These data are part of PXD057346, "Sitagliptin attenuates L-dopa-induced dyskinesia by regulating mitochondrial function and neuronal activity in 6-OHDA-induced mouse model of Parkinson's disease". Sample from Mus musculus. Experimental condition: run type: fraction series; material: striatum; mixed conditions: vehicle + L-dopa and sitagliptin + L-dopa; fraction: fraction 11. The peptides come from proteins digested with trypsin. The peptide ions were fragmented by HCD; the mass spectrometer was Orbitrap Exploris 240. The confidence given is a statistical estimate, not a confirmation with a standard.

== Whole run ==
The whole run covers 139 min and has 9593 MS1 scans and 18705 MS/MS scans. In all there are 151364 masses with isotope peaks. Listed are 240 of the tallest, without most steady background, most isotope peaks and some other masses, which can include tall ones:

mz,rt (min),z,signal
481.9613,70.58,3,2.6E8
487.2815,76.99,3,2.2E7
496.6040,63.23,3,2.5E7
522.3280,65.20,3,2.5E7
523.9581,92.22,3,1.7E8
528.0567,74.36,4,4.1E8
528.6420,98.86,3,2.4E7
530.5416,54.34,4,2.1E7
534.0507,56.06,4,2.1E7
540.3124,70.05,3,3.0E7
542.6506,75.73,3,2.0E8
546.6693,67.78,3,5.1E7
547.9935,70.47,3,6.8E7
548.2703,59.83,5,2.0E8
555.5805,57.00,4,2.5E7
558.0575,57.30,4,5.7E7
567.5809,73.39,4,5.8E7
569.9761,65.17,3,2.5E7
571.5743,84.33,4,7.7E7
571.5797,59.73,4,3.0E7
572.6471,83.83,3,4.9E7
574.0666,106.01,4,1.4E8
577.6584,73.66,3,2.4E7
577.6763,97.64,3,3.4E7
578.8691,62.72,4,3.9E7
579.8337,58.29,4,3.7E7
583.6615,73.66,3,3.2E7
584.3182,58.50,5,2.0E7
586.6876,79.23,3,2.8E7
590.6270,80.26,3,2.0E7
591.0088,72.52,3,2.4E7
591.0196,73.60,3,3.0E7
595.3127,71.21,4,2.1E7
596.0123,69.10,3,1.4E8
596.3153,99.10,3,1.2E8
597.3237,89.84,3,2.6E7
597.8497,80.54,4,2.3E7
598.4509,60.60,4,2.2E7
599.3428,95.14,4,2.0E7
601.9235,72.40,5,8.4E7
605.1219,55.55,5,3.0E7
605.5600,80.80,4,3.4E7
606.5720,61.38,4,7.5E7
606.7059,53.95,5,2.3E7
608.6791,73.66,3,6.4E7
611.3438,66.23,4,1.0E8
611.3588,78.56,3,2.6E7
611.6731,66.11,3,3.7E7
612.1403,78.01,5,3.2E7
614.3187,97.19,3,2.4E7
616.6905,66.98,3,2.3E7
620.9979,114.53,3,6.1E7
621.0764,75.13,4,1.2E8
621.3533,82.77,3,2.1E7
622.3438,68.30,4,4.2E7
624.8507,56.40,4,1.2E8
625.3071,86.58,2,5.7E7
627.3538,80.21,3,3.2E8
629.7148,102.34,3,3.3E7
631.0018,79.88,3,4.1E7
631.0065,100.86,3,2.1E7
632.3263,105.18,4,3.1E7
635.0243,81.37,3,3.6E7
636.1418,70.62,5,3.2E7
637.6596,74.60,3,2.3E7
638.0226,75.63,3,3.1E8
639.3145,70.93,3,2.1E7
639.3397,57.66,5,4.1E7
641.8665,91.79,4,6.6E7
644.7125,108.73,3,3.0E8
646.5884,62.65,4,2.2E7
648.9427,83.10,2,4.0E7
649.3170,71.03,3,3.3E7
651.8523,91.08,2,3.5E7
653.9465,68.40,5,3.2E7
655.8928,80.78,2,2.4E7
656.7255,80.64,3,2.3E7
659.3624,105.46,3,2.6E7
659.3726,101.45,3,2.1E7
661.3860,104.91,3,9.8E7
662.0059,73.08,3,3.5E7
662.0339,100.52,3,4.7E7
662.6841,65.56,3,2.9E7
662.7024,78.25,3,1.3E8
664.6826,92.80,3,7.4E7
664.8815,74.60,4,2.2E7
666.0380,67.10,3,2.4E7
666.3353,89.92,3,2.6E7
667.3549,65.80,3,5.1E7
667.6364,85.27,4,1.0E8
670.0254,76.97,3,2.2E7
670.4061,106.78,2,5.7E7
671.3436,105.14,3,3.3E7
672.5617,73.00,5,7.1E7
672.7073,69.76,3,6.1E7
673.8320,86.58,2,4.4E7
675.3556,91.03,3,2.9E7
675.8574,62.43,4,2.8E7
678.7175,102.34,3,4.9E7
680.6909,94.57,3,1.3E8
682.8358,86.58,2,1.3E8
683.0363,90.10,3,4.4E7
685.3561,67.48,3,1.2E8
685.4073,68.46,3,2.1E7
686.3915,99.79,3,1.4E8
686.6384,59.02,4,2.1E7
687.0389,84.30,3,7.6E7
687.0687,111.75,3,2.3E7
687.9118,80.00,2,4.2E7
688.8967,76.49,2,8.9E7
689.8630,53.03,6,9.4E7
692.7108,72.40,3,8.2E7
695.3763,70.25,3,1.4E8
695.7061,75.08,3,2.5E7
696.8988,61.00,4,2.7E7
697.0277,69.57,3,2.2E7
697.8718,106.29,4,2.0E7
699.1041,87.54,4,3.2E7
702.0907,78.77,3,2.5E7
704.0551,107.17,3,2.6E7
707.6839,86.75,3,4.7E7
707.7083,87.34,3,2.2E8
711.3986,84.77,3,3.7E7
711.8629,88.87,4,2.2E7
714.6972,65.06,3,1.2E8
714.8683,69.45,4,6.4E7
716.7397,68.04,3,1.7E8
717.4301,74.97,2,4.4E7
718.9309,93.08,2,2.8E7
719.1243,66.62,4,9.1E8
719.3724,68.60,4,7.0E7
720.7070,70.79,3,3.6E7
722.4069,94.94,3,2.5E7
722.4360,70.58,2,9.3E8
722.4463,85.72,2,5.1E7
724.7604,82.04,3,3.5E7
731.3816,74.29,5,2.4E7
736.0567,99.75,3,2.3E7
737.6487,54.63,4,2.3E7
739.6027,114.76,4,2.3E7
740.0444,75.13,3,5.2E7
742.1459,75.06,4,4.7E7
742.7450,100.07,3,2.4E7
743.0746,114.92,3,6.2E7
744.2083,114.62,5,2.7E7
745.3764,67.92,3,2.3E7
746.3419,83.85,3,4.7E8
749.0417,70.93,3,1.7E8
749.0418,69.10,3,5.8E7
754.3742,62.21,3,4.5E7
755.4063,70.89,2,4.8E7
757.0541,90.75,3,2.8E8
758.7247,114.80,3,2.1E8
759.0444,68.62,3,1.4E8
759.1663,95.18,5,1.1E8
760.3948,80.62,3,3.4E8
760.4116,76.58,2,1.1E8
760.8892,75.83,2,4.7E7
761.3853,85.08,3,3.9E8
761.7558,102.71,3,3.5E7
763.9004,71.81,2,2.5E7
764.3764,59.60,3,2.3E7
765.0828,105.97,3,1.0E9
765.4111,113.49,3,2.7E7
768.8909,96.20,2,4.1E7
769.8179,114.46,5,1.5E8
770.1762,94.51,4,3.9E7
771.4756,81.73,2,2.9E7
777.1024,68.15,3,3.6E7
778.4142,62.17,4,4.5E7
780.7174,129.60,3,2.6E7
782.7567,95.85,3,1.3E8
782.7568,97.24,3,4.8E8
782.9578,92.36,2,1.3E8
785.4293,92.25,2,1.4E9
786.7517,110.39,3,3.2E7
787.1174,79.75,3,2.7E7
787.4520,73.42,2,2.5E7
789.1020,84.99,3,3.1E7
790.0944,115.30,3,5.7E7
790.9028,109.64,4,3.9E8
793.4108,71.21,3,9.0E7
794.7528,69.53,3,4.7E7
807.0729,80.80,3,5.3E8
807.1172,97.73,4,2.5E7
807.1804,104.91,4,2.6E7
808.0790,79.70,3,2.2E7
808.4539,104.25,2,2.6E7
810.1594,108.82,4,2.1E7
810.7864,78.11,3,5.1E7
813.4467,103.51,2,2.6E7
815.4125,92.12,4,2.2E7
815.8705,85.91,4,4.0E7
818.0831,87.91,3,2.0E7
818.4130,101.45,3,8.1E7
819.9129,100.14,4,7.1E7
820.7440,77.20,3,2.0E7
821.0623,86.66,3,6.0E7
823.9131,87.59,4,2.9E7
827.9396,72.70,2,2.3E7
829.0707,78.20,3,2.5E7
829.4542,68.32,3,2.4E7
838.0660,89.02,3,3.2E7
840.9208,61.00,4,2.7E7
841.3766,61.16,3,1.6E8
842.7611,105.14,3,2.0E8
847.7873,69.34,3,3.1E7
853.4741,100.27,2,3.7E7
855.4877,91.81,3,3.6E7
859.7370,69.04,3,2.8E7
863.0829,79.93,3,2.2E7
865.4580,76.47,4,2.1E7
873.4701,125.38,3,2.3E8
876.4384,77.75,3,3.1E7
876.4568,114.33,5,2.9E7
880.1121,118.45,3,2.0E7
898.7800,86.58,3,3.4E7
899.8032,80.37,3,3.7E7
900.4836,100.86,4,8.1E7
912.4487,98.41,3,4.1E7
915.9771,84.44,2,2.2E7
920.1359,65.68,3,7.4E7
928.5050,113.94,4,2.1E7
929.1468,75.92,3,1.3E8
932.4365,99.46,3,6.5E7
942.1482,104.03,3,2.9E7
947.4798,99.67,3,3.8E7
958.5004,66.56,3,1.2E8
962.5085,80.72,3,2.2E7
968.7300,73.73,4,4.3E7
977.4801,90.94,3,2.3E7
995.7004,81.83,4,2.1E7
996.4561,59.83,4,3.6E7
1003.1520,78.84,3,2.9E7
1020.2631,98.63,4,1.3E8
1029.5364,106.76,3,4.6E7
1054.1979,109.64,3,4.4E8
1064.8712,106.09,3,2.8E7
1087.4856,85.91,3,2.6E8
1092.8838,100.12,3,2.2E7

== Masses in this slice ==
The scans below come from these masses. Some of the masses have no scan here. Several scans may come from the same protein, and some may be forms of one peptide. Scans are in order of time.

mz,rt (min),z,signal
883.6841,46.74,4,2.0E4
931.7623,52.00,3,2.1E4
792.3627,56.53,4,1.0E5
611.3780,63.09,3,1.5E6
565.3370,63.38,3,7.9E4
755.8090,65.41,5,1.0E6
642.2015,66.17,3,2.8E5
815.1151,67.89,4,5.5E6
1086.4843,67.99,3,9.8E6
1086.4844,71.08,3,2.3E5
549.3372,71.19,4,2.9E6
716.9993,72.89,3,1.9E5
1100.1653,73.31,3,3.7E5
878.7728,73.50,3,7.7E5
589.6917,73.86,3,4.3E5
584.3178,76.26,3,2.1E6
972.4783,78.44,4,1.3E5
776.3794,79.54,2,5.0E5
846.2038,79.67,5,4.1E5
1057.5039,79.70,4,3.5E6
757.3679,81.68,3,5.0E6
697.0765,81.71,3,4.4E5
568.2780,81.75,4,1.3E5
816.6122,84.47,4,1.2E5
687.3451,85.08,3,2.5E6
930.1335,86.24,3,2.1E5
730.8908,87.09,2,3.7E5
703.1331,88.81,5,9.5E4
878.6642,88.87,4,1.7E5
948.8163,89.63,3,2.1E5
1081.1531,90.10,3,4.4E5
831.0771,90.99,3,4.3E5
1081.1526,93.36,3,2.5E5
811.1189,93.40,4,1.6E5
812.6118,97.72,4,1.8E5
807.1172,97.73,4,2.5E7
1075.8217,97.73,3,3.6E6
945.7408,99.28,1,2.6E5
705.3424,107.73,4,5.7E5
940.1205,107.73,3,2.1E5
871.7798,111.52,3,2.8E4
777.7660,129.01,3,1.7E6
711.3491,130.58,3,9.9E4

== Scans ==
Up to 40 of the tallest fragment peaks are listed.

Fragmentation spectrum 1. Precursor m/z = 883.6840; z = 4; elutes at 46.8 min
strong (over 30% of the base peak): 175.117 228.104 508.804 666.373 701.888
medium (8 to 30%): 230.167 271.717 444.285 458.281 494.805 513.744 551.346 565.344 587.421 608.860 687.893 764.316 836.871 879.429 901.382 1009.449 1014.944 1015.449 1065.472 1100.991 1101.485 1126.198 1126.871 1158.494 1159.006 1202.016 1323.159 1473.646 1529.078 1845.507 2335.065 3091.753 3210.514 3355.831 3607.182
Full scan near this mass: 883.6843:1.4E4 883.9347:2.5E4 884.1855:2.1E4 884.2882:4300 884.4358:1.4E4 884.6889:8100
Explained peaks:
- y1, 175.117
- y9(2+), 513.744
- y16(2+), 836.871
- y17(2+), 901.382
- y20(2+), 1014.944
- y21(2+), 1065.472
- y22(2+), 1100.991
- y23(2+), 1158.494
- y24(2+), 1202.016
- b1, 587.421
- b5(2+), 458.281
- b6(2+), 508.804
- b7(2+), 565.344
- b8(2+), 608.860
- b9(2+), 666.373
- b10(2+), 701.888
- y9-NH3, 1009.449
- b23-NH3(2+), 1323.159
- prec-NH3(4+), 879.429
- tag ion, 230.167
- y22(2+) iso1, 1101.485
Likeliest peptide: (+229.16)-K(+229.16)AEGATLSN(+0.98)ATGAVESTSQAGDRGSVSSYDR
Confidence: 90%
Source protein: Protein kinase C and casein kinase substrate in neurons protein 1 (Pacsin1, Q61644)

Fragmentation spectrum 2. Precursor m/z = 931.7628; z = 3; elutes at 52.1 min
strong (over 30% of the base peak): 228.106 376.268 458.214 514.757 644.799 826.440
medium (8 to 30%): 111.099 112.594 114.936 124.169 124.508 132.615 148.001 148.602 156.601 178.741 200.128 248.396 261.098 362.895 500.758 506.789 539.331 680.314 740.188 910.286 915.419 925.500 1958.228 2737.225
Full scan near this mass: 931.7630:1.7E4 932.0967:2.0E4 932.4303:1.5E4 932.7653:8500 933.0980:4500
Explained peaks:
- y1, 376.268
- y2, 539.331
- y5, 826.440
- y6, 925.500
- b7, 915.419
- b7(2+), 458.214
- b8(2+), 514.757
- b10(2+), 644.799
- b11(2+), 680.314
Likeliest peptide: (+229.16)-ASSHSTDLMEAM(+15.99)AM(+15.99)GSVEASYK(+229.16)
Confidence: 90%
Source protein: Isoform M1 of Pyruvate kinase PKM (Pkm, P52480-2)

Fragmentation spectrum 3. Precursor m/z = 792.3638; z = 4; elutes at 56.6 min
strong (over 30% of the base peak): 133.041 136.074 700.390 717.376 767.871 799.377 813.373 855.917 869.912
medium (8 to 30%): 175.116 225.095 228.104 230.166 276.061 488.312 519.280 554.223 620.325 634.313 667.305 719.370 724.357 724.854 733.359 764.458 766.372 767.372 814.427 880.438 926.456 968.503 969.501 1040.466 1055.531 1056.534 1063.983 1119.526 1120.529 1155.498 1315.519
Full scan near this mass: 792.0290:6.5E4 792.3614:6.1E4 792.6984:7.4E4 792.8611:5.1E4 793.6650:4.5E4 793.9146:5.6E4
Explained peaks:
- y1, 175.116
- y5, 519.280
- y6, 620.325
- y7, 717.376
- y8, 880.438
- y9, 1040.466
- y10, 1155.498
- y11, 1315.519
- b9(2+), 634.313
- b11(2+), 733.359
- b12(2+), 813.373
- b13(2+), 869.912
- b14(2+), 926.456
- b16(2+), 1063.983
- b11-H2O(2+), 724.357
- b11-NH3(2+), 724.854
- internal C(+57.02)D, 276.061
- imm. C(cam), 133.041
- imm. Y, 136.074
- tag ion, 230.166
Likeliest peptide: (+229.16)-ENHYRPPGSPTC(+57.02)LLC(+57.02)DC(+57.02)YPTGSLSR
Confidence: 90%
Source protein: Cadherin EGF LAG seven-pass G-type receptor 2 (Celsr2, Q9R0M0)

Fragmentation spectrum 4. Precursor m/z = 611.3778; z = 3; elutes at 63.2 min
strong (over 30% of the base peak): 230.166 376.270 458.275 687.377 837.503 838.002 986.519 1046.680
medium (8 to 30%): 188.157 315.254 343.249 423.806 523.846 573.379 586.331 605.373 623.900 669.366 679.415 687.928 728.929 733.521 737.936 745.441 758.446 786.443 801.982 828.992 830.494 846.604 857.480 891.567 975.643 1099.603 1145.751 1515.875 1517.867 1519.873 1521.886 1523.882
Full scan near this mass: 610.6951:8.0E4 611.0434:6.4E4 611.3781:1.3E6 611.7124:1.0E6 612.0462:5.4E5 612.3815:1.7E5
Explained peaks:
- y1, 376.270
- y2, 733.521
- y3, 846.604
- y3(2+), 423.806
- y4, 975.643
- y5, 1046.680
- y5(2+), 523.846
- y6, 1145.751
- y6(2+), 573.379
- y7(2+), 623.900
- y8(2+), 687.928
- y9(2+), 745.441
- b1, 343.249
- b2, 458.275
- b3, 586.331
- b4, 687.377
- b5, 786.443
- b6, 857.480
- b7, 986.519
- b8, 1099.603
- b9(2+), 728.929
- y8-NH3(2+), 679.415
- b4-H2O, 669.366
- a1, 315.254
- a5, 758.446
- prec-H2O(3+), 605.373
- tag ion, 230.166
Likeliest peptide: (+229.16)-LDQTVAELK(+229.16)K(+229.16)
Confidence: 99%
Source protein: Tubulin-specific chaperone cofactor E-like protein (Tbcel, Q8C5W3)

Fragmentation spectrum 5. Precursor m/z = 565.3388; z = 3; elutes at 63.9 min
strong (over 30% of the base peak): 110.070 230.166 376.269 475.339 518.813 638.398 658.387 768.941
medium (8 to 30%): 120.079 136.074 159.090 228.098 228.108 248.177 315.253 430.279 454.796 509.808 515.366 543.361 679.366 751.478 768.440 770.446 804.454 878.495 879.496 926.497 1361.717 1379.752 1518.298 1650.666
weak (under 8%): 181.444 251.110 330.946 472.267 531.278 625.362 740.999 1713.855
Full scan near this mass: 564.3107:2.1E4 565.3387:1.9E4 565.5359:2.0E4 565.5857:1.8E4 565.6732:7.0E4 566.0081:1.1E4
Explained peaks:
- y1, 376.269
- y2, 475.339
- y3, 638.398
- y4, 751.478
- y6(2+), 518.813
- b2, 430.279
- b3, 543.361
- b4, 658.387
- b6(2+), 472.267
- y6-H2O(2+), 509.808
- b6-NH3, 926.497
- a1, 315.253
- a3, 515.366
- imm. Y, 136.074
- tag ion, 230.166
Likeliest peptide: (+229.16)-LSLDERIYVK(+229.16)
Confidence: 99%
Source protein: U6 snRNA-associated Sm-like protein LSm3 (Lsm3, P62311)

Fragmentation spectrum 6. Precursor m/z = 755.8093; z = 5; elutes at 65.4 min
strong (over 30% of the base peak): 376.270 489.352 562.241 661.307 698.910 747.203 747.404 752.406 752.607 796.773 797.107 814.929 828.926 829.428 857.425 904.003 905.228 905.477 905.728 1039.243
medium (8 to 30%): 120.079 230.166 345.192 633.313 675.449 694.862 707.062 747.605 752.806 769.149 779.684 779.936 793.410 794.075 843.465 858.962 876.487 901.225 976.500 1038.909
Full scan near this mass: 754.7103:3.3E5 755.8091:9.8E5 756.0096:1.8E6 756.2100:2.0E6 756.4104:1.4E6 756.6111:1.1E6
Explained peaks:
- y1, 376.270
- y2, 489.352
- y4, 675.449
- y10(2+), 698.910
- y17(3+), 707.062
- y20(3+), 796.773
- y26(3+), 1038.909
- b1, 345.192
- b3, 562.241
- b4, 661.307
- b6, 857.425
- b12(2+), 793.410
- b13(2+), 828.926
- b16(2+), 976.500
- y14-NH3(2+), 904.003
- a4, 633.313
- a6, 829.428
- prec-NH3(5+), 752.406
- imm. F, 120.079
- tag ion, 230.166
- prec-NH3(5+) iso1, 752.607
- prec-NH3(5+) iso2, 752.806
- y20(3+) iso1, 797.107
Likeliest peptide: (+229.16)-DGC(+57.02)VPVFQVRPTAPPTPSSRPPRIEESVIK(+229.16)
Confidence: 90%
Source protein: XK-related protein 4 (Xkr4, Q5GH67)

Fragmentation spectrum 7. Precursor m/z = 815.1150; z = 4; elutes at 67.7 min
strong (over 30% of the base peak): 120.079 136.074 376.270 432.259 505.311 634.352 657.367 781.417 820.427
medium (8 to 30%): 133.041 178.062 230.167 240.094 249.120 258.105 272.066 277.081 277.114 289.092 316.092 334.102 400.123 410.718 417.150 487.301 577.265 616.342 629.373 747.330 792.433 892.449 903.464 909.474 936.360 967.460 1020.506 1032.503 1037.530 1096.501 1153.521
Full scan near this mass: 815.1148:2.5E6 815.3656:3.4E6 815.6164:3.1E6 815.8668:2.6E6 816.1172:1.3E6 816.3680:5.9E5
Explained peaks:
- y1, 376.270
- y2, 505.311
- y3, 634.352
- y4, 781.417
- y5, 909.474
- y6, 1037.530
- b2, 432.259
- b4, 657.367
- b5, 820.427
- b6, 967.460
- b7, 1096.501
- b8, 1153.521
- y2-H2O, 487.301
- y3-H2O, 616.342
- y5-NH3, 892.449
- y6-NH3, 1020.506
- b6-CH4SO, 903.464
- b7-CH4SO, 1032.503
- a4, 629.373
- a5, 792.433
- internal EQ-H2O, 240.094
- internal FE-CO, 249.120
- internal EQ, 258.105
- internal M(+15.99)E, 277.081
- internal FE, 277.114
- internal QC(+57.02), 289.092
- internal M(+15.99)EG-H2O, 316.092
- internal M(+15.99)EG, 334.102
- internal QC(+57.02)Q, 417.150
- imm. F, 120.079
- imm. C(cam), 133.041
- imm. Y, 136.074
- tag ion, 230.167
Likeliest peptide: (+229.16)-TTPQYM(+15.99)EGM(+15.99)EQVFEQC(+57.02)QQFEEK(+229.16)
Confidence: 99%
Source protein: Protein kinase C and casein kinase substrate in neurons protein 1 (Pacsin1, Q61644)

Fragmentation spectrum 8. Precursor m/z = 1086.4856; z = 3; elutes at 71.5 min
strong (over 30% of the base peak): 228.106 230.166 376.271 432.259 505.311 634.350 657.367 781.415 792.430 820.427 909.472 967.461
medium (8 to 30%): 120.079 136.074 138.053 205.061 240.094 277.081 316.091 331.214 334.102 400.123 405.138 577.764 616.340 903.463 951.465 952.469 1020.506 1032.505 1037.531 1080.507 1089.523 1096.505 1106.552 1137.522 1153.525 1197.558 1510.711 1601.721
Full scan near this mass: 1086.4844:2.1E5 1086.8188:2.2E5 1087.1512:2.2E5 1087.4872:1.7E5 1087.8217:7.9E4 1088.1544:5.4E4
The same neutral mass as scan 7, at another charge, but 4 min later. The peaks in common include that scan's b7, b8, y1, y2, y3, y4, y5 and y6.
Explained peaks:
- y1, 376.271
- y2, 505.311
- y3, 634.350
- y4, 781.415
- y5, 909.472
- y6, 1037.531
- y7, 1197.558
- y10, 1601.721
- b1, 331.214
- b2, 432.259
- b4, 657.367
- b5, 820.427
- b6, 967.461
- b7, 1096.505
- b8, 1153.525
- y3-H2O, 616.340
- y6-NH3, 1020.506
- b6-CH4SO, 903.463
- b7-CH4SO, 1032.505
- b8-CH4SO, 1089.523
- a5, 792.430
- internal GM(+15.99), 205.061
- internal M(+15.99)E, 277.081
- internal M(+15.99)EG-H2O, 316.091
- internal M(+15.99)EG, 334.102
- internal M(+15.99)EQ, 405.138
- imm. F, 120.079
- imm. Y, 136.074
- tag ion, 230.166
Likeliest peptide: (+229.16)-TTPQYM(+15.99)EGM(+15.99)EQVFEQC(+57.02)QQFEEK(+229.16)
Confidence: 99%
Source protein: Protein kinase C and casein kinase substrate in neurons protein 1 (Pacsin1, Q61644)

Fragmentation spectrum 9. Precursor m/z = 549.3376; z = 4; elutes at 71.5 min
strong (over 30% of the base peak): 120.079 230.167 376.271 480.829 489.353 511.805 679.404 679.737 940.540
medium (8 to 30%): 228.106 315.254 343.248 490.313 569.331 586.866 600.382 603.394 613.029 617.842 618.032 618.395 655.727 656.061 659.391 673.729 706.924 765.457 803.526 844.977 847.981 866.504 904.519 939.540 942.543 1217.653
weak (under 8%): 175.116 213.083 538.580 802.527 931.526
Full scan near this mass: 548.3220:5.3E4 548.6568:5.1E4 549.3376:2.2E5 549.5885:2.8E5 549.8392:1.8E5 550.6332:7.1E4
Explained peaks:
- y1, 376.271
- y2, 489.353
- y3, 618.395
- y4, 765.457
- y5, 866.504
- y6(2+), 511.805
- y8(2+), 617.842
- y11(3+), 618.032
- b1, 343.248
- b2, 490.313
- b3, 603.394
- b4(2+), 480.829
- b6(2+), 586.866
- b10(3+), 569.331
- y3-H2O, 600.382
- y8-NH3, 1217.653
- b8-NH3(2+), 706.924
- b10-NH3(2+), 844.977
- a1, 315.254
- internal PD, 213.083
- imm. F, 120.079
- tag ion, 230.167
Likeliest peptide: (+229.16)-IFIK(+229.16)PDRTFELK(+229.16)
Confidence: 99%
Source protein: Large ribosomal subunit protein uL11m (Mrpl11, Q9CQF0)

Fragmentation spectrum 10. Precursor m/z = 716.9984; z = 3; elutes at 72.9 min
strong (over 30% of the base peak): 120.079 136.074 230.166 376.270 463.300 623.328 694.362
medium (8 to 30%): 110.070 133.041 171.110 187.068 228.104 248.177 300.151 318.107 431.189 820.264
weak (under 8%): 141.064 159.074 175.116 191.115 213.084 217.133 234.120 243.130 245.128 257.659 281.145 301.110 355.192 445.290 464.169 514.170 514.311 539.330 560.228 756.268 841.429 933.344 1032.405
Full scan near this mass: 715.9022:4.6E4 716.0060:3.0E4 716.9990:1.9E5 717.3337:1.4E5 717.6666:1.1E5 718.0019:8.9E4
Explained peaks: no assignments
Likeliest peptide: unassigned

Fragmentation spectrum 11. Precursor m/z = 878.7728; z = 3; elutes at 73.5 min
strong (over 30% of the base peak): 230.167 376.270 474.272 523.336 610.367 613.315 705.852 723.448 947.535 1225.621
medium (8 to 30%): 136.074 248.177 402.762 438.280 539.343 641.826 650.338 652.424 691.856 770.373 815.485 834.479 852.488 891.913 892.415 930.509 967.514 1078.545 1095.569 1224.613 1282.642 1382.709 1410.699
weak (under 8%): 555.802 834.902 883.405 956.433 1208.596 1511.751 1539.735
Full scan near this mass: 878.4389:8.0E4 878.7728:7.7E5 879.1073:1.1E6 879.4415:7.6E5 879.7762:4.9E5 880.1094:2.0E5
Explained peaks:
- y1, 376.270
- y2, 523.336
- y3, 610.367
- y4, 723.448
- y5, 852.488
- y6, 967.514
- y7, 1095.569
- y8, 1224.613
- b6, 947.535
- b6(2+), 474.272
- b7(2+), 555.802
- b8, 1225.621
- b8(2+), 613.315
- b9, 1282.642
- b9(2+), 641.826
- b10, 1410.699
- b10(2+), 705.852
- b11, 1539.735
- b11(2+), 770.373
- b13(2+), 891.913
- b14(2+), 956.433
- y5-H2O, 834.479
- y7-NH3, 1078.545
- b3-NH3, 539.343
- b4-NH3, 652.424
- b5-NH3, 815.485
- b6-NH3, 930.509
- b8-NH3, 1208.596
- b13-NH3(2+), 883.405
- a10, 1382.709
- a11, 1511.751
- imm. Y, 136.074
- tag ion, 230.167
- b13(2+) iso1, 892.415
Likeliest peptide: (+229.16)-VRALYDYDGQEQDELSFK(+229.16)
Confidence: 99%
Source protein: Protein kinase C and casein kinase substrate in neurons protein 1 (Pacsin1, Q61644)

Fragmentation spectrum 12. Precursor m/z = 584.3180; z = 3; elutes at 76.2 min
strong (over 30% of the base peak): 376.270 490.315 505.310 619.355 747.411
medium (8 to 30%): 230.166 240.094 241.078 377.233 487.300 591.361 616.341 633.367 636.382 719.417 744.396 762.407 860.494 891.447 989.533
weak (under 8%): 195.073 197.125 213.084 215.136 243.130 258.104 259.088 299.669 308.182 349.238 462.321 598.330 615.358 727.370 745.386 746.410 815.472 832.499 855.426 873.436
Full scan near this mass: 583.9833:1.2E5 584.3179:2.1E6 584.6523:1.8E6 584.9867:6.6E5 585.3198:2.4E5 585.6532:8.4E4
Explained peaks:
- y1, 376.270
- y2, 505.310
- y3, 633.367
- y4, 762.407
- y5, 891.447
- b1, 377.233
- b2, 490.315
- b3, 619.355
- b4, 747.411
- b5, 860.494
- b6, 989.533
- y2-H2O, 487.300
- y3-H2O, 615.358
- y3-NH3, 616.341
- y3-H2O(2+), 308.182
- y4-H2O, 744.396
- y4-NH3, 745.386
- y5-H2O, 873.436
- a1, 349.238
- a2, 462.321
- a3, 591.361
- a4, 719.417
- a5, 832.499
- internal LE-CO, 215.136
- internal EQ-H2O, 240.094
- internal EE-H2O, 241.078
- internal LE, 243.130
- internal EQ, 258.104
- internal EE, 259.088
- tag ion, 230.166
Likeliest peptide: (+229.16)-FLEQLEEQEK(+229.16)
Confidence: 99%
Source protein: RB1-inducible coiled-coil protein 1 (Rb1cc1, Q9ESK9)

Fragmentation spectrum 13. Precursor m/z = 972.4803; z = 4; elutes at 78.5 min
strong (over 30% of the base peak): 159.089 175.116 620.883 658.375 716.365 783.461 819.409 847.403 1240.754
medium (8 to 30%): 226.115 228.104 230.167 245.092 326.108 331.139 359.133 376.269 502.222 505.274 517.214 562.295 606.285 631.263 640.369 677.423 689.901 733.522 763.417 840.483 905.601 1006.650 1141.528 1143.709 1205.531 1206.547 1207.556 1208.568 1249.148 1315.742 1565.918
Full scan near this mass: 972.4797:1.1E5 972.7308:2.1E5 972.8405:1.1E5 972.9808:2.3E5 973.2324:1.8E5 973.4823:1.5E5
Explained peaks:
- y1, 376.269
- y2, 733.522
- y4, 905.601
- y5, 1006.650
- y6, 1143.709
- y7, 1240.754
- y7(2+), 620.883
- y8(2+), 677.423
- y10, 1565.918
- y10(2+), 783.461
- y11(2+), 840.483
- b3, 505.274
- b4, 562.295
- b6, 716.365
- b7, 847.403
- b10, 1205.531
- b10-CH4SO, 1141.528
- a7, 819.409
- internal PQ, 226.115
- internal PM(+15.99), 245.092
- internal PM(+15.99)N, 359.133
- internal PQFE, 502.222
- internal PQFEE, 631.263
- imm. W, 159.089
- tag ion, 230.167
Likeliest peptide: (+229.16)-STSGPGMPM(+15.99)NWPQFEEWNPDLPHTTAK(+229.16)K(+229.16)
Confidence: 98%
Source protein: Protein kinase C and casein kinase substrate in neurons protein 1 (Pacsin1, Q61644)

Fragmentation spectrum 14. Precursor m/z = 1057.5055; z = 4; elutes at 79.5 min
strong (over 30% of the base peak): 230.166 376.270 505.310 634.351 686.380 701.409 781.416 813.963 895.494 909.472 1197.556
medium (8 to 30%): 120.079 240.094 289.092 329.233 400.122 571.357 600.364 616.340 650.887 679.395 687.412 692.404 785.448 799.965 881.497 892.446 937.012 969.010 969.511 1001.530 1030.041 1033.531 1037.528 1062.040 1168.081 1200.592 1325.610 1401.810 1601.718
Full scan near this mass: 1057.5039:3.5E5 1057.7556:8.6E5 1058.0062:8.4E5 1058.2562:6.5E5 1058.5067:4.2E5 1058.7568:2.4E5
Relative to scan 8, the neutral mass is about 969.56 Da heavier. Recurring here: that scan's y1, y2, y3, y4, y5, y6, y7 and y10. Shifted by that mass: scan 8's b2 to 1401.810 (b9 here).
Explained peaks:
- y1, 376.270
- y2, 505.310
- y3, 634.351
- y4, 781.416
- y5, 909.472
- y6, 1037.528
- y7, 1197.556
- y8, 1325.610
- y10, 1601.718
- b1, 329.233
- b3, 571.357
- b4, 686.380
- b5, 785.448
- b7(2+), 600.364
- b8(2+), 650.887
- b9, 1401.810
- b9(2+), 701.409
- b11(2+), 813.963
- b12(2+), 895.494
- b13(2+), 969.010
- b14(2+), 1033.531
- b15(2+), 1062.040
- y3-H2O, 616.340
- y5-NH3, 892.446
- b9-H2O(2+), 692.404
- internal QC(+57.02), 289.092
- imm. F, 120.079
- tag ion, 230.166
- b13(2+) iso1, 969.511
Likeliest peptide: (+229.16)-VLEDVGK(+229.16)TTPQYM(+15.99)EGM(+15.99)EQVFEQC(+57.02)QQFEEK(+229.16)
Confidence: 99%
Source protein: Protein kinase C and casein kinase substrate in neurons protein 1 (Pacsin1, Q61644)

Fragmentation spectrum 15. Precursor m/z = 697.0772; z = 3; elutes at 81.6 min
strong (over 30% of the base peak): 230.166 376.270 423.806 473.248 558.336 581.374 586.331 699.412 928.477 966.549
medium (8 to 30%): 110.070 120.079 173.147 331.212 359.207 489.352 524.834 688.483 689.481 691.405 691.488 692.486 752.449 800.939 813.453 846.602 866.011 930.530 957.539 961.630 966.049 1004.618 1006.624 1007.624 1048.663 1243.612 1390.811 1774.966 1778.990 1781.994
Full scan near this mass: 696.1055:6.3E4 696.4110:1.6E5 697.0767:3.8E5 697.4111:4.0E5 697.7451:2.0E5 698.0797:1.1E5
Explained peaks:
- y1, 376.270
- y2, 489.352
- y3, 846.602
- y3(2+), 423.806
- y4, 961.630
- y5, 1048.663
- y5(2+), 524.834
- y6(2+), 581.374
- y8, 1390.811
- y9(2+), 752.449
- y11(2+), 866.011
- b1, 359.207
- b2, 473.248
- b3, 586.331
- b4, 699.412
- b5, 813.453
- b6, 928.477
- b9, 1243.612
- b10(2+), 800.939
- a1, 331.212
- a3, 558.336
- prec-NH3(3+), 691.405
- tag ion, 230.166
Likeliest peptide: (+229.16)-ENIINDLSDK(+229.16)LK(+229.16)
Confidence: 99%
Source protein: RB1-inducible coiled-coil protein 1 (Rb1cc1, Q9ESK9)

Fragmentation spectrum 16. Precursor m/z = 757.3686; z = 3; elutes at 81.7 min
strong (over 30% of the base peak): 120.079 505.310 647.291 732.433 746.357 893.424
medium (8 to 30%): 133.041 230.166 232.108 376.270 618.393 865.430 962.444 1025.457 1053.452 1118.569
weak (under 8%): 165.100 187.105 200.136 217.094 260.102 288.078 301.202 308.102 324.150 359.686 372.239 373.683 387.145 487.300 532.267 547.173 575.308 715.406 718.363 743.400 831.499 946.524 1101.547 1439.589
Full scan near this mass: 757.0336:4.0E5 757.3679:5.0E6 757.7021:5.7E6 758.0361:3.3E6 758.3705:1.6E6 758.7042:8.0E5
Explained peaks:
- y1, 376.270
- y2, 505.310
- y3, 618.393
- y4, 732.433
- y5, 831.499
- y6, 946.524
- y8, 1118.569
- b1, 301.202
- b2, 372.239
- b3, 532.267
- b4, 647.291
- b5, 746.357
- b6, 893.424
- b7, 1053.452
- b11, 1439.589
- y2-H2O, 487.300
- y4-NH3, 715.406
- y8-NH3, 1101.547
- a5, 718.363
- a6, 865.430
- a7, 1025.457
- internal C(+57.02)V-CO, 232.108
- internal C(+57.02)V, 260.102
- internal GDD, 288.078
- internal FC(+57.02), 308.102
- internal VGDD, 387.145
- imm. F, 120.079
- imm. C(cam), 133.041
- tag ion, 230.166
Likeliest peptide: (+229.16)-AAC(+57.02)DVFC(+57.02)VGDDVNIEK(+229.16)
Confidence: 99%
Source protein: Nitric oxide synthase 1 (Nos1, Q9Z0J4)

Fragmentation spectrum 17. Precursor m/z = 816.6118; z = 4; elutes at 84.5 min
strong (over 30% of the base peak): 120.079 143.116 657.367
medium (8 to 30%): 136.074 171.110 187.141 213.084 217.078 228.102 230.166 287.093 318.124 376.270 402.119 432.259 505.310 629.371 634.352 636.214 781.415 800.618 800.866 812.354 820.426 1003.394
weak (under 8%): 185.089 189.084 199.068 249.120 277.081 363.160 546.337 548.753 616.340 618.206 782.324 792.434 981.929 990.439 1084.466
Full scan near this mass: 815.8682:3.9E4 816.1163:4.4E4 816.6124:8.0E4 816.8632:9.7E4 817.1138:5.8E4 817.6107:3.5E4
Explained peaks:
- y1, 376.270
- y2, 505.310
- y3, 634.352
- y4, 781.415
- y10(2+), 812.354
- y13(2+), 990.439
- y15(2+), 1084.466
- b2, 432.259
- b4, 657.367
- b5, 820.426
- y3-H2O, 616.340
- y13-NH3(2+), 981.929
- a4, 629.371
- a5, 792.434
- internal M(+15.99)E, 277.081
- imm. F, 120.079
- imm. Y, 136.074
- tag ion, 230.166
Likeliest peptide: (+229.16)-TTPQYM(+15.99)EGMEQVFEQC(+57.02)QQFEEK(+229.16) with a sodium ion in place of a proton (+21.982 Da); the site is not settled
Confidence: 35%
Also possible: something unlisted - 65%
Source protein: Protein kinase C and casein kinase substrate in neurons protein 1 (Pacsin1, Q61644), if the peptide is right

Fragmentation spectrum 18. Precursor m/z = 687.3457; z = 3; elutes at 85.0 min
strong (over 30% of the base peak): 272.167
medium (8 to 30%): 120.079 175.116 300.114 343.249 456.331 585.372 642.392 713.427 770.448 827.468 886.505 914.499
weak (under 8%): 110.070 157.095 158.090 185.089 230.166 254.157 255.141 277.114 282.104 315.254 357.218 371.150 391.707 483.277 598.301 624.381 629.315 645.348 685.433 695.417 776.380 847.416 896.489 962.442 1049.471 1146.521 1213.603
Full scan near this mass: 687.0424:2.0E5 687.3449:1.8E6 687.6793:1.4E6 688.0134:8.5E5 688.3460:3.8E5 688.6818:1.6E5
Explained peaks:
- y1, 175.116
- y2, 272.167
- y5, 629.315
- y6, 776.380
- y7, 847.416
- y8, 962.442
- y9, 1049.471
- y10, 1146.521
- b1, 343.249
- b2, 456.331
- b3, 585.372
- b4, 642.392
- b5, 713.427
- b6, 770.448
- b7, 827.468
- b8, 914.499
- b11, 1213.603
- y1-NH3, 158.090
- y2-H2O, 254.157
- y2-NH3, 255.141
- b4-H2O, 624.381
- b5-H2O, 695.417
- b8-H2O, 896.489
- a1, 315.254
- a5, 685.433
- a8, 886.505
- internal SP-CO, 157.095
- internal SP, 185.089
- internal FE, 277.114
- internal PSD-H2O, 282.104
- internal PSD, 300.114
- internal PSDA, 371.150
- imm. F, 120.079
- tag ion, 230.166
Likeliest peptide: (+229.16)-LLEGAGGSPSDAFEIDPR
Confidence: 99%
Source protein: Cadherin EGF LAG seven-pass G-type receptor 2 (Celsr2, Q9R0M0)

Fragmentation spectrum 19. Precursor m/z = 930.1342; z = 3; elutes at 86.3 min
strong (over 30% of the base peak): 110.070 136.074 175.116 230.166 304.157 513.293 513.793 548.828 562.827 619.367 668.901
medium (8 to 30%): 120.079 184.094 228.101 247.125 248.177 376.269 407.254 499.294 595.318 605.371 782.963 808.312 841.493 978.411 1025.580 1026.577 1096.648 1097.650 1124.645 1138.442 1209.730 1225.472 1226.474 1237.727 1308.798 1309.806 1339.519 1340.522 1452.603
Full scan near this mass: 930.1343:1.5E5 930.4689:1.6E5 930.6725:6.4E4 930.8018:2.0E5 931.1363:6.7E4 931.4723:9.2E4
Explained peaks:
- y1, 175.116
- y2, 304.157
- y7, 808.312
- y9, 978.411
- y10, 1138.442
- y11, 1225.472
- y12, 1339.519
- y13, 1452.603
- b5, 841.493
- b7, 1025.580
- b7(2+), 513.293
- b8, 1124.645
- b8(2+), 562.827
- b9, 1237.727
- b9(2+), 619.367
- b10(2+), 668.901
- a8, 1096.648
- a9, 1209.730
- tag ion, 230.166
- b7(2+) iso1, 513.793
- b7 iso1, 1026.577
- a8 iso1, 1097.650
- y11 iso1, 1226.474
- y12 iso1, 1340.522
Likeliest peptide: (+229.16)-DRLNLPSVLVLNSC(+57.02)GITC(+57.02)AGDER
Confidence: 99%
Source protein: Tubulin-specific chaperone cofactor E-like protein (Tbcel, Q8C5W3)

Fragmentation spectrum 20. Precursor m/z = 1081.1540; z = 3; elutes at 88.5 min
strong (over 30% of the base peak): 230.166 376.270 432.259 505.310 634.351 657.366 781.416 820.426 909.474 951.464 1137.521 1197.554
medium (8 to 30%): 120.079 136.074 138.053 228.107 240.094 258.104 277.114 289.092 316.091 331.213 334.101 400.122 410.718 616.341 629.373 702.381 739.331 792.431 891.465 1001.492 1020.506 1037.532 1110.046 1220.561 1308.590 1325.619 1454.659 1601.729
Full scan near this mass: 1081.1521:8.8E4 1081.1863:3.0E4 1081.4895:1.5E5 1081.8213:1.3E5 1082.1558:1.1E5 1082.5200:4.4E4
Relative to scan 7, this peptide measures about 15.99 Da lighter. The peaks in common include scan 7's b4, b5, y1, y2, y3, y4, y5 and y6. Shifted by that mass: scan 7's b6 to 951.464, b8 to 1137.521.
Explained peaks:
- y1, 376.270
- y2, 505.310
- y3, 634.351
- y4, 781.416
- y5, 909.474
- y6, 1037.532
- y7, 1197.554
- y8, 1325.619
- y9, 1454.659
- y10, 1601.729
- b1, 331.213
- b2, 432.259
- b4, 657.366
- b5, 820.426
- b6, 951.464
- b8, 1137.521
- y3-H2O, 616.341
- y5-H2O, 891.465
- y6-NH3, 1020.506
- y8-NH3, 1308.590
- b9-CH4SO, 1220.561
- a4, 629.373
- a5, 792.431
- internal EQ-H2O, 240.094
- internal EQ, 258.104
- internal FE, 277.114
- internal QC(+57.02), 289.092
- internal EGM(+15.99)-H2O, 316.091
- internal EGM(+15.99), 334.101
- imm. F, 120.079
- imm. Y, 136.074
- tag ion, 230.166
Likeliest peptide: (+229.16)-TTPQYMEGM(+15.99)EQVFEQC(+57.02)QQFEEK(+229.16)
Confidence: 99%
Source protein: Protein kinase C and casein kinase substrate in neurons protein 1 (Pacsin1, Q61644)

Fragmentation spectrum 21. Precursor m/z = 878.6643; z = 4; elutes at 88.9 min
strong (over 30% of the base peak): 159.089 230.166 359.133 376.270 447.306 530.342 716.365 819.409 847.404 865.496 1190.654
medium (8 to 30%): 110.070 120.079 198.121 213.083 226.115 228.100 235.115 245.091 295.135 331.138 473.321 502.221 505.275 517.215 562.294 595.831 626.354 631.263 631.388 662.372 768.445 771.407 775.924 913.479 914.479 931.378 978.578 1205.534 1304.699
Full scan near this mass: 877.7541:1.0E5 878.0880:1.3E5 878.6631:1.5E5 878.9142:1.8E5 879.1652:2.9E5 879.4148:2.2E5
Relative to scan 13, the neutral mass is about 375.26 Da lighter. Shared peaks include that scan's b3, b4, b6, b7, b10 and y1. Shifted by that mass: scan 13's y4 to 530.342 (y3 here), y5 to 631.388 (y4 here), y6 to 768.445 (y5 here), y7 to 865.496 (y6 here), y10 to 1190.654 (y9 here).
Explained peaks:
- y1, 376.270
- y2, 447.306
- y3, 530.342
- y4, 631.388
- y5, 768.445
- y6, 865.496
- y7, 978.578
- y9, 1190.654
- y9(2+), 595.831
- y10, 1304.699
- b3, 505.275
- b4, 562.294
- b6, 716.365
- b7, 847.404
- b10, 1205.534
- a7, 819.409
- internal PQ-CO, 198.121
- internal PD, 213.083
- internal PQ, 226.115
- internal PH, 235.115
- internal PM(+15.99), 245.091
- internal PM(+15.99)N, 359.133
- internal PQFE, 502.221
- internal PQFEE, 631.263
- imm. H, 110.070
- imm. F, 120.079
- imm. W, 159.089
- tag ion, 230.166
Likeliest peptide: (+229.16)-STSGPGMPM(+15.99)NWPQFEEWNPDLPHTT(-18.01)AK(+229.16)
Confidence: 85%
Also possible: something unlisted - 15%
Source protein: Protein kinase C and casein kinase substrate in neurons protein 1 (Pacsin1, Q61644)

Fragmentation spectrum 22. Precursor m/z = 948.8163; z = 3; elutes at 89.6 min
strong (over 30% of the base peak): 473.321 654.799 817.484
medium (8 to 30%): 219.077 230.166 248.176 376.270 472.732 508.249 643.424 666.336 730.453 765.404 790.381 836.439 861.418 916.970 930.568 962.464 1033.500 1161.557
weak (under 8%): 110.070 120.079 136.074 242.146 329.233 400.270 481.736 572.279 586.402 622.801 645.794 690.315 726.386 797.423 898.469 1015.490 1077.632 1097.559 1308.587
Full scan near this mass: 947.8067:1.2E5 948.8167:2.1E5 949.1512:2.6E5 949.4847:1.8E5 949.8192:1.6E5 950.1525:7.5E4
Explained peaks: no assignments
Likeliest peptide: no peptide assigned

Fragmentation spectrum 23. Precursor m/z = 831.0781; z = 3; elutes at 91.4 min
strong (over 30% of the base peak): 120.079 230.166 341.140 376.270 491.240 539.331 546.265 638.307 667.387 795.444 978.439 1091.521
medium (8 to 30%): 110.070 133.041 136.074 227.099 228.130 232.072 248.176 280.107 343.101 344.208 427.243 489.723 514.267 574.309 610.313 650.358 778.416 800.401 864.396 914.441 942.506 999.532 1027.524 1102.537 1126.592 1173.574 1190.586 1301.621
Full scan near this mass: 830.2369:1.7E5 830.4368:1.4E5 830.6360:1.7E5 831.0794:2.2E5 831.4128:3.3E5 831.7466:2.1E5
Explained peaks:
- y1, 376.270
- y2, 539.331
- y3, 667.387
- y4, 795.444
- y5, 942.506
- y6, 1102.537
- y7, 1173.574
- b1, 344.208
- b2, 491.240
- b3, 638.307
- b5, 864.396
- b6, 978.439
- b7, 1091.521
- b8, 1190.586
- y3-NH3, 650.358
- y4-NH3, 778.416
- b2-CH4SO, 427.243
- b3-CH4SO, 574.309
- b5-CH4SO, 800.401
- b6-CH4SO, 914.441
- b7-CH4SO, 1027.524
- b8-CH4SO, 1126.592
- b9-NH3, 1301.621
- a3, 610.313
- internal PE, 227.099
- internal NL, 228.130
- internal AC(+57.02), 232.072
- internal PEN, 341.140
- imm. F, 120.079
- imm. C(cam), 133.041
- imm. Y, 136.074
- tag ion, 230.166
Likeliest peptide: (+229.16)-NM(+15.99)FPENLVQAC(+57.02)FQQYK(+229.16)
Confidence: 99%
Source protein: Excitatory amino acid transporter 3 (Slc1a1, P51906)

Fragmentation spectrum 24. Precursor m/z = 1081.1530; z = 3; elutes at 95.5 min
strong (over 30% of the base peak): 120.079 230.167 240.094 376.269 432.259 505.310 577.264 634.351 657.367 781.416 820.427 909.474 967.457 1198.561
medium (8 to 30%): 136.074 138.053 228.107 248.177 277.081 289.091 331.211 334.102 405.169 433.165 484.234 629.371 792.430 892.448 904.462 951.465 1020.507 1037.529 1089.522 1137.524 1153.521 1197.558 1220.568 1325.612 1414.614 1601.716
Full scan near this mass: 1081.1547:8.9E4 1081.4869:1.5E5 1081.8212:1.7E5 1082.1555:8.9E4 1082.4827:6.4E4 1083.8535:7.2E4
The same precursor as scan 20, but 7 min later. A modification may sit on another residue here, which would move the fragments between the two sites. The peaks in common include scan 20's y2, y3, y4, y5, y6, y7, y8 and y10.
Explained peaks:
- y1, 376.269
- y2, 505.310
- y3, 634.351
- y4, 781.416
- y5, 909.474
- y6, 1037.529
- y7, 1197.558
- y8, 1325.612
- y10, 1601.716
- b1, 331.211
- b2, 432.259
- b4, 657.367
- b5, 820.427
- b6, 967.457
- b8, 1153.521
- y5-NH3, 892.448
- y6-NH3, 1020.507
- b8-CH4SO, 1089.522
- b9-CH4SO, 1220.568
- a4, 629.371
- a5, 792.430
- internal M(+15.99)E, 277.081
- internal QC(+57.02), 289.091
- internal M(+15.99)EG, 334.102
- internal FEQ, 405.169
- imm. F, 120.079
- imm. Y, 136.074
- tag ion, 230.167
- y7 iso1, 1198.561
Likeliest peptide: (+229.16)-TTPQYM(+15.99)EGMEQVFEQC(+57.02)QQFEEK(+229.16)
Confidence: 98%
Source protein: Protein kinase C and casein kinase substrate in neurons protein 1 (Pacsin1, Q61644)

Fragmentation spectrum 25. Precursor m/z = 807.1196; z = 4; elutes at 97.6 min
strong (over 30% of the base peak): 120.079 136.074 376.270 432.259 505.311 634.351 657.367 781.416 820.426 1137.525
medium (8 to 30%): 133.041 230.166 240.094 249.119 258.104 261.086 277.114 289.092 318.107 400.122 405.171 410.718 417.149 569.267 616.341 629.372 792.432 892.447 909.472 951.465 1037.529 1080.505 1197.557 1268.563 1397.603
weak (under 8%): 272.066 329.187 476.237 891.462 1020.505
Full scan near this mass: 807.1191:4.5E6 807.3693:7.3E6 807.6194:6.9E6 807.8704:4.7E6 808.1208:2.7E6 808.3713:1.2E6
Relative to scan 24, this peptide measures about 15.99 Da lighter. The peaks in common include that scan's b5, y1, y2, y3, y4, y5, y6 and y7. Moved by the same mass: scan 24's b6 to 951.465, b8 to 1137.525.
Explained peaks:
- y1, 376.270
- y2, 505.311
- y3, 634.351
- y4, 781.416
- y5, 909.472
- y6, 1037.529
- y7, 1197.557
- b2, 432.259
- b4, 657.367
- b5, 820.426
- b6, 951.465
- b7, 1080.505
- b8, 1137.525
- b9, 1268.563
- b10, 1397.603
- y3-H2O, 616.341
- y5-H2O, 891.462
- y5-NH3, 892.447
- y6-NH3, 1020.505
- a4, 629.372
- a5, 792.432
- internal EQ-H2O, 240.094
- internal FE-CO, 249.119
- internal EQ, 258.104
- internal ME, 261.086
- internal FE, 277.114
- internal QC(+57.02), 289.092
- internal MEG, 318.107
- internal FEQ, 405.171
- internal QC(+57.02)Q, 417.149
- imm. F, 120.079
- imm. C(cam), 133.041
- imm. Y, 136.074
- tag ion, 230.166
Likeliest peptide: (+229.16)-TTPQYMEGMEQVFEQC(+57.02)QQFEEK(+229.16)
Confidence: 99%
Source protein: Protein kinase C and casein kinase substrate in neurons protein 1 (Pacsin1, Q61644)

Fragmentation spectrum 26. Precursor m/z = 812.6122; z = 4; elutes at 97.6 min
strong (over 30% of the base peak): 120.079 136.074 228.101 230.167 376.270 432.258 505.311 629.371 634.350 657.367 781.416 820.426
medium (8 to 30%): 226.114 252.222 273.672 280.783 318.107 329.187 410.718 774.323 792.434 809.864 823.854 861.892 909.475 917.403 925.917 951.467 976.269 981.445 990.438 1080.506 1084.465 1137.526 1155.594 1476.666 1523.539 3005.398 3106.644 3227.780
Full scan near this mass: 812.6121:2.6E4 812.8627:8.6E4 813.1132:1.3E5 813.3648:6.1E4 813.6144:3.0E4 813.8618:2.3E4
Relative to scan 25, the neutral mass is about 21.97 Da heavier. Shared peaks include scan 25's b6, b7, b8, y1, y2, y3, y4 and y5.
Explained peaks:
- y1, 376.270
- y2, 505.311
- y3, 634.350
- y4, 781.416
- y5, 909.475
- y11(2+), 861.892
- y12(2+), 925.917
- y13(2+), 990.438
- y15(2+), 1084.465
- b2, 432.258
- b4, 657.367
- b5, 820.426
- b6, 951.467
- b7, 1080.506
- b8, 1137.526
- y12-NH3(2+), 917.403
- a4, 629.371
- a5, 792.434
- internal PQ, 226.114
- internal MEG, 318.107
- imm. F, 120.079
- imm. Y, 136.074
- tag ion, 230.167
Likeliest peptide: (+229.16)-TTPQYMEGMEQVFEQC(+57.02)QQFEEK(+229.16) + a sodium ion in place of a proton (+21.982 Da) (site open)
Confidence: 90%
Source protein: Protein kinase C and casein kinase substrate in neurons protein 1 (Pacsin1, Q61644)

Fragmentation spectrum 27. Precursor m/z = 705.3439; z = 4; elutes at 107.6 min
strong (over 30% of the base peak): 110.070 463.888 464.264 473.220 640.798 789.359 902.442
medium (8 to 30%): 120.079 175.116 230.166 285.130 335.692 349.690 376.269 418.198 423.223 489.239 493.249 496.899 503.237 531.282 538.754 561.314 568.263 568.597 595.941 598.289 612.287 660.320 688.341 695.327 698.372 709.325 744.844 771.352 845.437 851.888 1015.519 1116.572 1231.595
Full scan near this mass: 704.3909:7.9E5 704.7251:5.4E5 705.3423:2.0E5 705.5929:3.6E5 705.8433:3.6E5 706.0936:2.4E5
Explained peaks:
- y1, 175.116
- y4, 418.198
- y5, 531.282
- y6, 660.320
- y7, 789.359
- y8, 902.442
- y9, 1015.519
- y10, 1116.572
- y11, 1231.595
- b2, 464.264
- b3, 561.314
- b4, 698.372
- b4(2+), 349.690
- b5, 845.437
- b5(2+), 423.223
- b6(2+), 503.237
- b7(2+), 538.754
- b8(2+), 612.287
- b9(2+), 640.798
- b10(2+), 709.325
- b10(3+), 473.220
- b11(2+), 744.844
- b11(3+), 496.899
- b13(2+), 851.888
- b13(3+), 568.263
- y7-H2O, 771.352
- internal HF, 285.130
- imm. H, 110.070
- imm. F, 120.079
- tag ion, 230.166
- b13(3+) iso1, 568.597
Likeliest peptide: (+229.16)-AYPHFC(+57.02)AFGHAVDTLLEELGGER
Confidence: 99%
Source protein: Nitric oxide synthase 1 (Nos1, Q9Z0J4)

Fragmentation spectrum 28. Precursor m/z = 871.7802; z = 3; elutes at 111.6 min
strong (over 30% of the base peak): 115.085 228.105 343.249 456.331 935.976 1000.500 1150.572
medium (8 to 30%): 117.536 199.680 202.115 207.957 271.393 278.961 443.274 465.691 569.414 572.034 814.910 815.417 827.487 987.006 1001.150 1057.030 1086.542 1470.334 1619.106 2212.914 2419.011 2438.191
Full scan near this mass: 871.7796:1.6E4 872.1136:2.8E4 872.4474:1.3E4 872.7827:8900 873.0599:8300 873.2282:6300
Explained peaks: no assignments
Likeliest peptide: no peptide assigned

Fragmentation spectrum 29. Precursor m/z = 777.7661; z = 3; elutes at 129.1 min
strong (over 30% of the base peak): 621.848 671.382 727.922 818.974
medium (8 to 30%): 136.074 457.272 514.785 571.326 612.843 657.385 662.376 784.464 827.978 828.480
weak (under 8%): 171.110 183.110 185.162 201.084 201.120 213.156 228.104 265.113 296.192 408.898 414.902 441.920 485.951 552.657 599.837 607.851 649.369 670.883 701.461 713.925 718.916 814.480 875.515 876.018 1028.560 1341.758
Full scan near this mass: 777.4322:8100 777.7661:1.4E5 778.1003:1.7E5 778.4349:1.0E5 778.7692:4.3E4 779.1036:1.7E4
Explained peaks: no assignments
Likeliest peptide: (+229.16)-SPRDLERHVLVHTGEK(+229.16)
Confidence: 30%
Also possible: something unlisted - 70%

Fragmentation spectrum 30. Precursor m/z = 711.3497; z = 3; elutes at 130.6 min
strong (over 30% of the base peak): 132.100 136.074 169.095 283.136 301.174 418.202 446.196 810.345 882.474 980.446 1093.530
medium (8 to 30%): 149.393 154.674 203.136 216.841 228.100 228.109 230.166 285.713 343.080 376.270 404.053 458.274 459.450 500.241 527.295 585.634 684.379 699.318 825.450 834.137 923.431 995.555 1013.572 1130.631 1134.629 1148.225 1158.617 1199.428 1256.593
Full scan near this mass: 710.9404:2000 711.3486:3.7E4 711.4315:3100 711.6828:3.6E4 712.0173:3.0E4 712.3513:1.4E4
Explained peaks:
- y1, 132.100
- y2, 203.136
- b2, 458.274
- b5, 810.345
- b6, 923.431
- b7, 980.446
- b8, 1093.530
- b9, 1256.593
- b3-H3PO4, 527.295
- b6-H3PO4, 825.450
- b7-H3PO4, 882.474
- b8-H3PO4, 995.555
- b9-H3PO4, 1158.617
- internal PA, 169.095
- internal PAN, 283.136
- internal YPAN, 446.196
- imm. Y, 136.074
- tag ion, 230.166
Likeliest peptide: (+229.16)-LDS(+79.97)GQLGLYPANYVEAI
Confidence: 90%
Source protein: Protein kinase C and casein kinase substrate in neurons protein 1 (Pacsin1, Q61644)

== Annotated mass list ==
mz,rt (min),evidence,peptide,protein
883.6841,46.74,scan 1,(+229.16)-K(+229.16)AEGATLSN(+0.98)ATGAVESTSQAGDRGSVSSYDR,Pacsin1
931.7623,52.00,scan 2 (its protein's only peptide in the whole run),(+229.16)-ASSHSTDLMEAM(+15.99)AM(+15.99)GSVEASYK(+229.16),Pkm (rests on one peptide)
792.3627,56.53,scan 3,(+229.16)-ENHYRPPGSPTC(+57.02)LLC(+57.02)DC(+57.02)YPTGSLSR,Celsr2
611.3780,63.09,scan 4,(+229.16)-LDQTVAELK(+229.16)K(+229.16),Tbcel
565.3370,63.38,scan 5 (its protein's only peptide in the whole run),(+229.16)-LSLDERIYVK(+229.16),Lsm3 (rests on one peptide)
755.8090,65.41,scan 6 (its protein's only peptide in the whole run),(+229.16)-DGC(+57.02)VPVFQVRPTAPPTPSSRPPRIEESVIK(+229.16),Xkr4 (rests on one peptide)
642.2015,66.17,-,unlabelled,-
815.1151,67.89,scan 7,(+229.16)-TTPQYM(+15.99)EGM(+15.99)EQVFEQC(+57.02)QQFEEK(+229.16),Pacsin1
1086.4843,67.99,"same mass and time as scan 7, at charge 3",(+229.16)-TTPQYM(+15.99)EGM(+15.99)EQVFEQC(+57.02)QQFEEK(+229.16),Pacsin1
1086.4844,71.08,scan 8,(+229.16)-TTPQYM(+15.99)EGM(+15.99)EQVFEQC(+57.02)QQFEEK(+229.16),Pacsin1
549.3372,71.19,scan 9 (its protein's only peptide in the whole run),(+229.16)-IFIK(+229.16)PDRTFELK(+229.16),Mrpl11 (rests on one peptide)
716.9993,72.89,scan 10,unlabelled,-
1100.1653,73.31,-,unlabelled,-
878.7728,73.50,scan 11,(+229.16)-VRALYDYDGQEQDELSFK(+229.16),Pacsin1
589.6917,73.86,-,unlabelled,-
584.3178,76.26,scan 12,(+229.16)-FLEQLEEQEK(+229.16),Rb1cc1
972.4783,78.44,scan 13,(+229.16)-STSGPGMPM(+15.99)NWPQFEEWNPDLPHTTAK(+229.16)K(+229.16),Pacsin1
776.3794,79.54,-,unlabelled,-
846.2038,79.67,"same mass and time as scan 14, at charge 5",(+229.16)-VLEDVGK(+229.16)TTPQYM(+15.99)EGM(+15.99)EQVFEQC(+57.02)QQFEEK(+229.16),Pacsin1
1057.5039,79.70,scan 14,(+229.16)-VLEDVGK(+229.16)TTPQYM(+15.99)EGM(+15.99)EQVFEQC(+57.02)QQFEEK(+229.16),Pacsin1
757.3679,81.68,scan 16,(+229.16)-AAC(+57.02)DVFC(+57.02)VGDDVNIEK(+229.16),Nos1
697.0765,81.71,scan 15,(+229.16)-ENIINDLSDK(+229.16)LK(+229.16),Rb1cc1
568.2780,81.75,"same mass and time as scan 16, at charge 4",(+229.16)-AAC(+57.02)DVFC(+57.02)VGDDVNIEK(+229.16),Nos1
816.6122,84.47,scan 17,"(+229.16)-TTPQYM(+15.99)EGMEQVFEQC(+57.02)QQFEEK(+229.16) and a sodium ion in place of a proton (+21.982 Da), position not fixed by the fragments (only a guess)","Pacsin1, if the peptide is right"
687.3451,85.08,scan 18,(+229.16)-LLEGAGGSPSDAFEIDPR,Celsr2
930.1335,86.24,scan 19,(+229.16)-DRLNLPSVLVLNSC(+57.02)GITC(+57.02)AGDER,Tbcel
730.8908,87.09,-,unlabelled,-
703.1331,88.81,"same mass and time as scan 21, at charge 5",(+229.16)-STSGPGMPM(+15.99)NWPQFEEWNPDLPHTT(-18.01)AK(+229.16),Pacsin1
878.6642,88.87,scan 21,(+229.16)-STSGPGMPM(+15.99)NWPQFEEWNPDLPHTT(-18.01)AK(+229.16),Pacsin1
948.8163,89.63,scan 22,unlabelled,-
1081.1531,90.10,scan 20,(+229.16)-TTPQYMEGM(+15.99)EQVFEQC(+57.02)QQFEEK(+229.16),Pacsin1
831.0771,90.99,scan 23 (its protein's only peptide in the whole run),(+229.16)-NM(+15.99)FPENLVQAC(+57.02)FQQYK(+229.16),Slc1a1 (rests on one peptide)
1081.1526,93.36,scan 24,(+229.16)-TTPQYM(+15.99)EGMEQVFEQC(+57.02)QQFEEK(+229.16),Pacsin1
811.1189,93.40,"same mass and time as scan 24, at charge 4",(+229.16)-TTPQYM(+15.99)EGMEQVFEQC(+57.02)QQFEEK(+229.16),Pacsin1
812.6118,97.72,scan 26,(+229.16)-TTPQYMEGMEQVFEQC(+57.02)QQFEEK(+229.16) with a sodium ion in place of a proton (+21.982 Da); the site is not settled,Pacsin1
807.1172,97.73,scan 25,(+229.16)-TTPQYMEGMEQVFEQC(+57.02)QQFEEK(+229.16),Pacsin1
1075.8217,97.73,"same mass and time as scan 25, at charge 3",(+229.16)-TTPQYMEGMEQVFEQC(+57.02)QQFEEK(+229.16),Pacsin1
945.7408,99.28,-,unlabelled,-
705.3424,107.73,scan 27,(+229.16)-AYPHFC(+57.02)AFGHAVDTLLEELGGER,Nos1
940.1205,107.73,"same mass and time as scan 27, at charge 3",(+229.16)-AYPHFC(+57.02)AFGHAVDTLLEELGGER,Nos1
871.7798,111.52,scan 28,unlabelled,-
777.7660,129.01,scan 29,(+229.16)-SPRDLERHVLVHTGEK(+229.16) (only a guess),-
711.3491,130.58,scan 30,(+229.16)-LDS(+79.97)GQLGLYPANYVEAI,Pacsin1

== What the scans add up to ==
- Scans 1, 7, 8, 11, 13, 14, 20, 21, 24, 25, 26 and 30: 7 peptides of Protein kinase C and casein kinase substrate in neurons protein 1 (Pacsin1, Q61644). These scans cover residues 209-237, 286-313, 319-349, 387-404 and 425-441 of its 441 residues. Scan 17 may belong here too.
- Scans 3 and 18: 2 peptides of Cadherin EGF LAG seven-pass G-type receptor 2 (Celsr2, Q9R0M0). These scans cover residues 328-345 and 1910-1934 of its 2919 residues.
- Scans 4 and 19: 2 peptides of Tubulin-specific chaperone cofactor E-like protein (Tbcel, Q8C5W3). These scans cover residues 45-67 and 361-370 of its 424 residues.
- Scans 12 and 15: 2 peptides of RB1-inducible coiled-coil protein 1 (Rb1cc1, Q9ESK9). These scans cover residues 1298-1307 and 1340-1351 of its 1588 residues.
- Scans 16 and 27: 2 peptides of Nitric oxide synthase 1 (Nos1, Q9Z0J4). These scans cover residues 888-910 and 937-952 of its 1429 residues.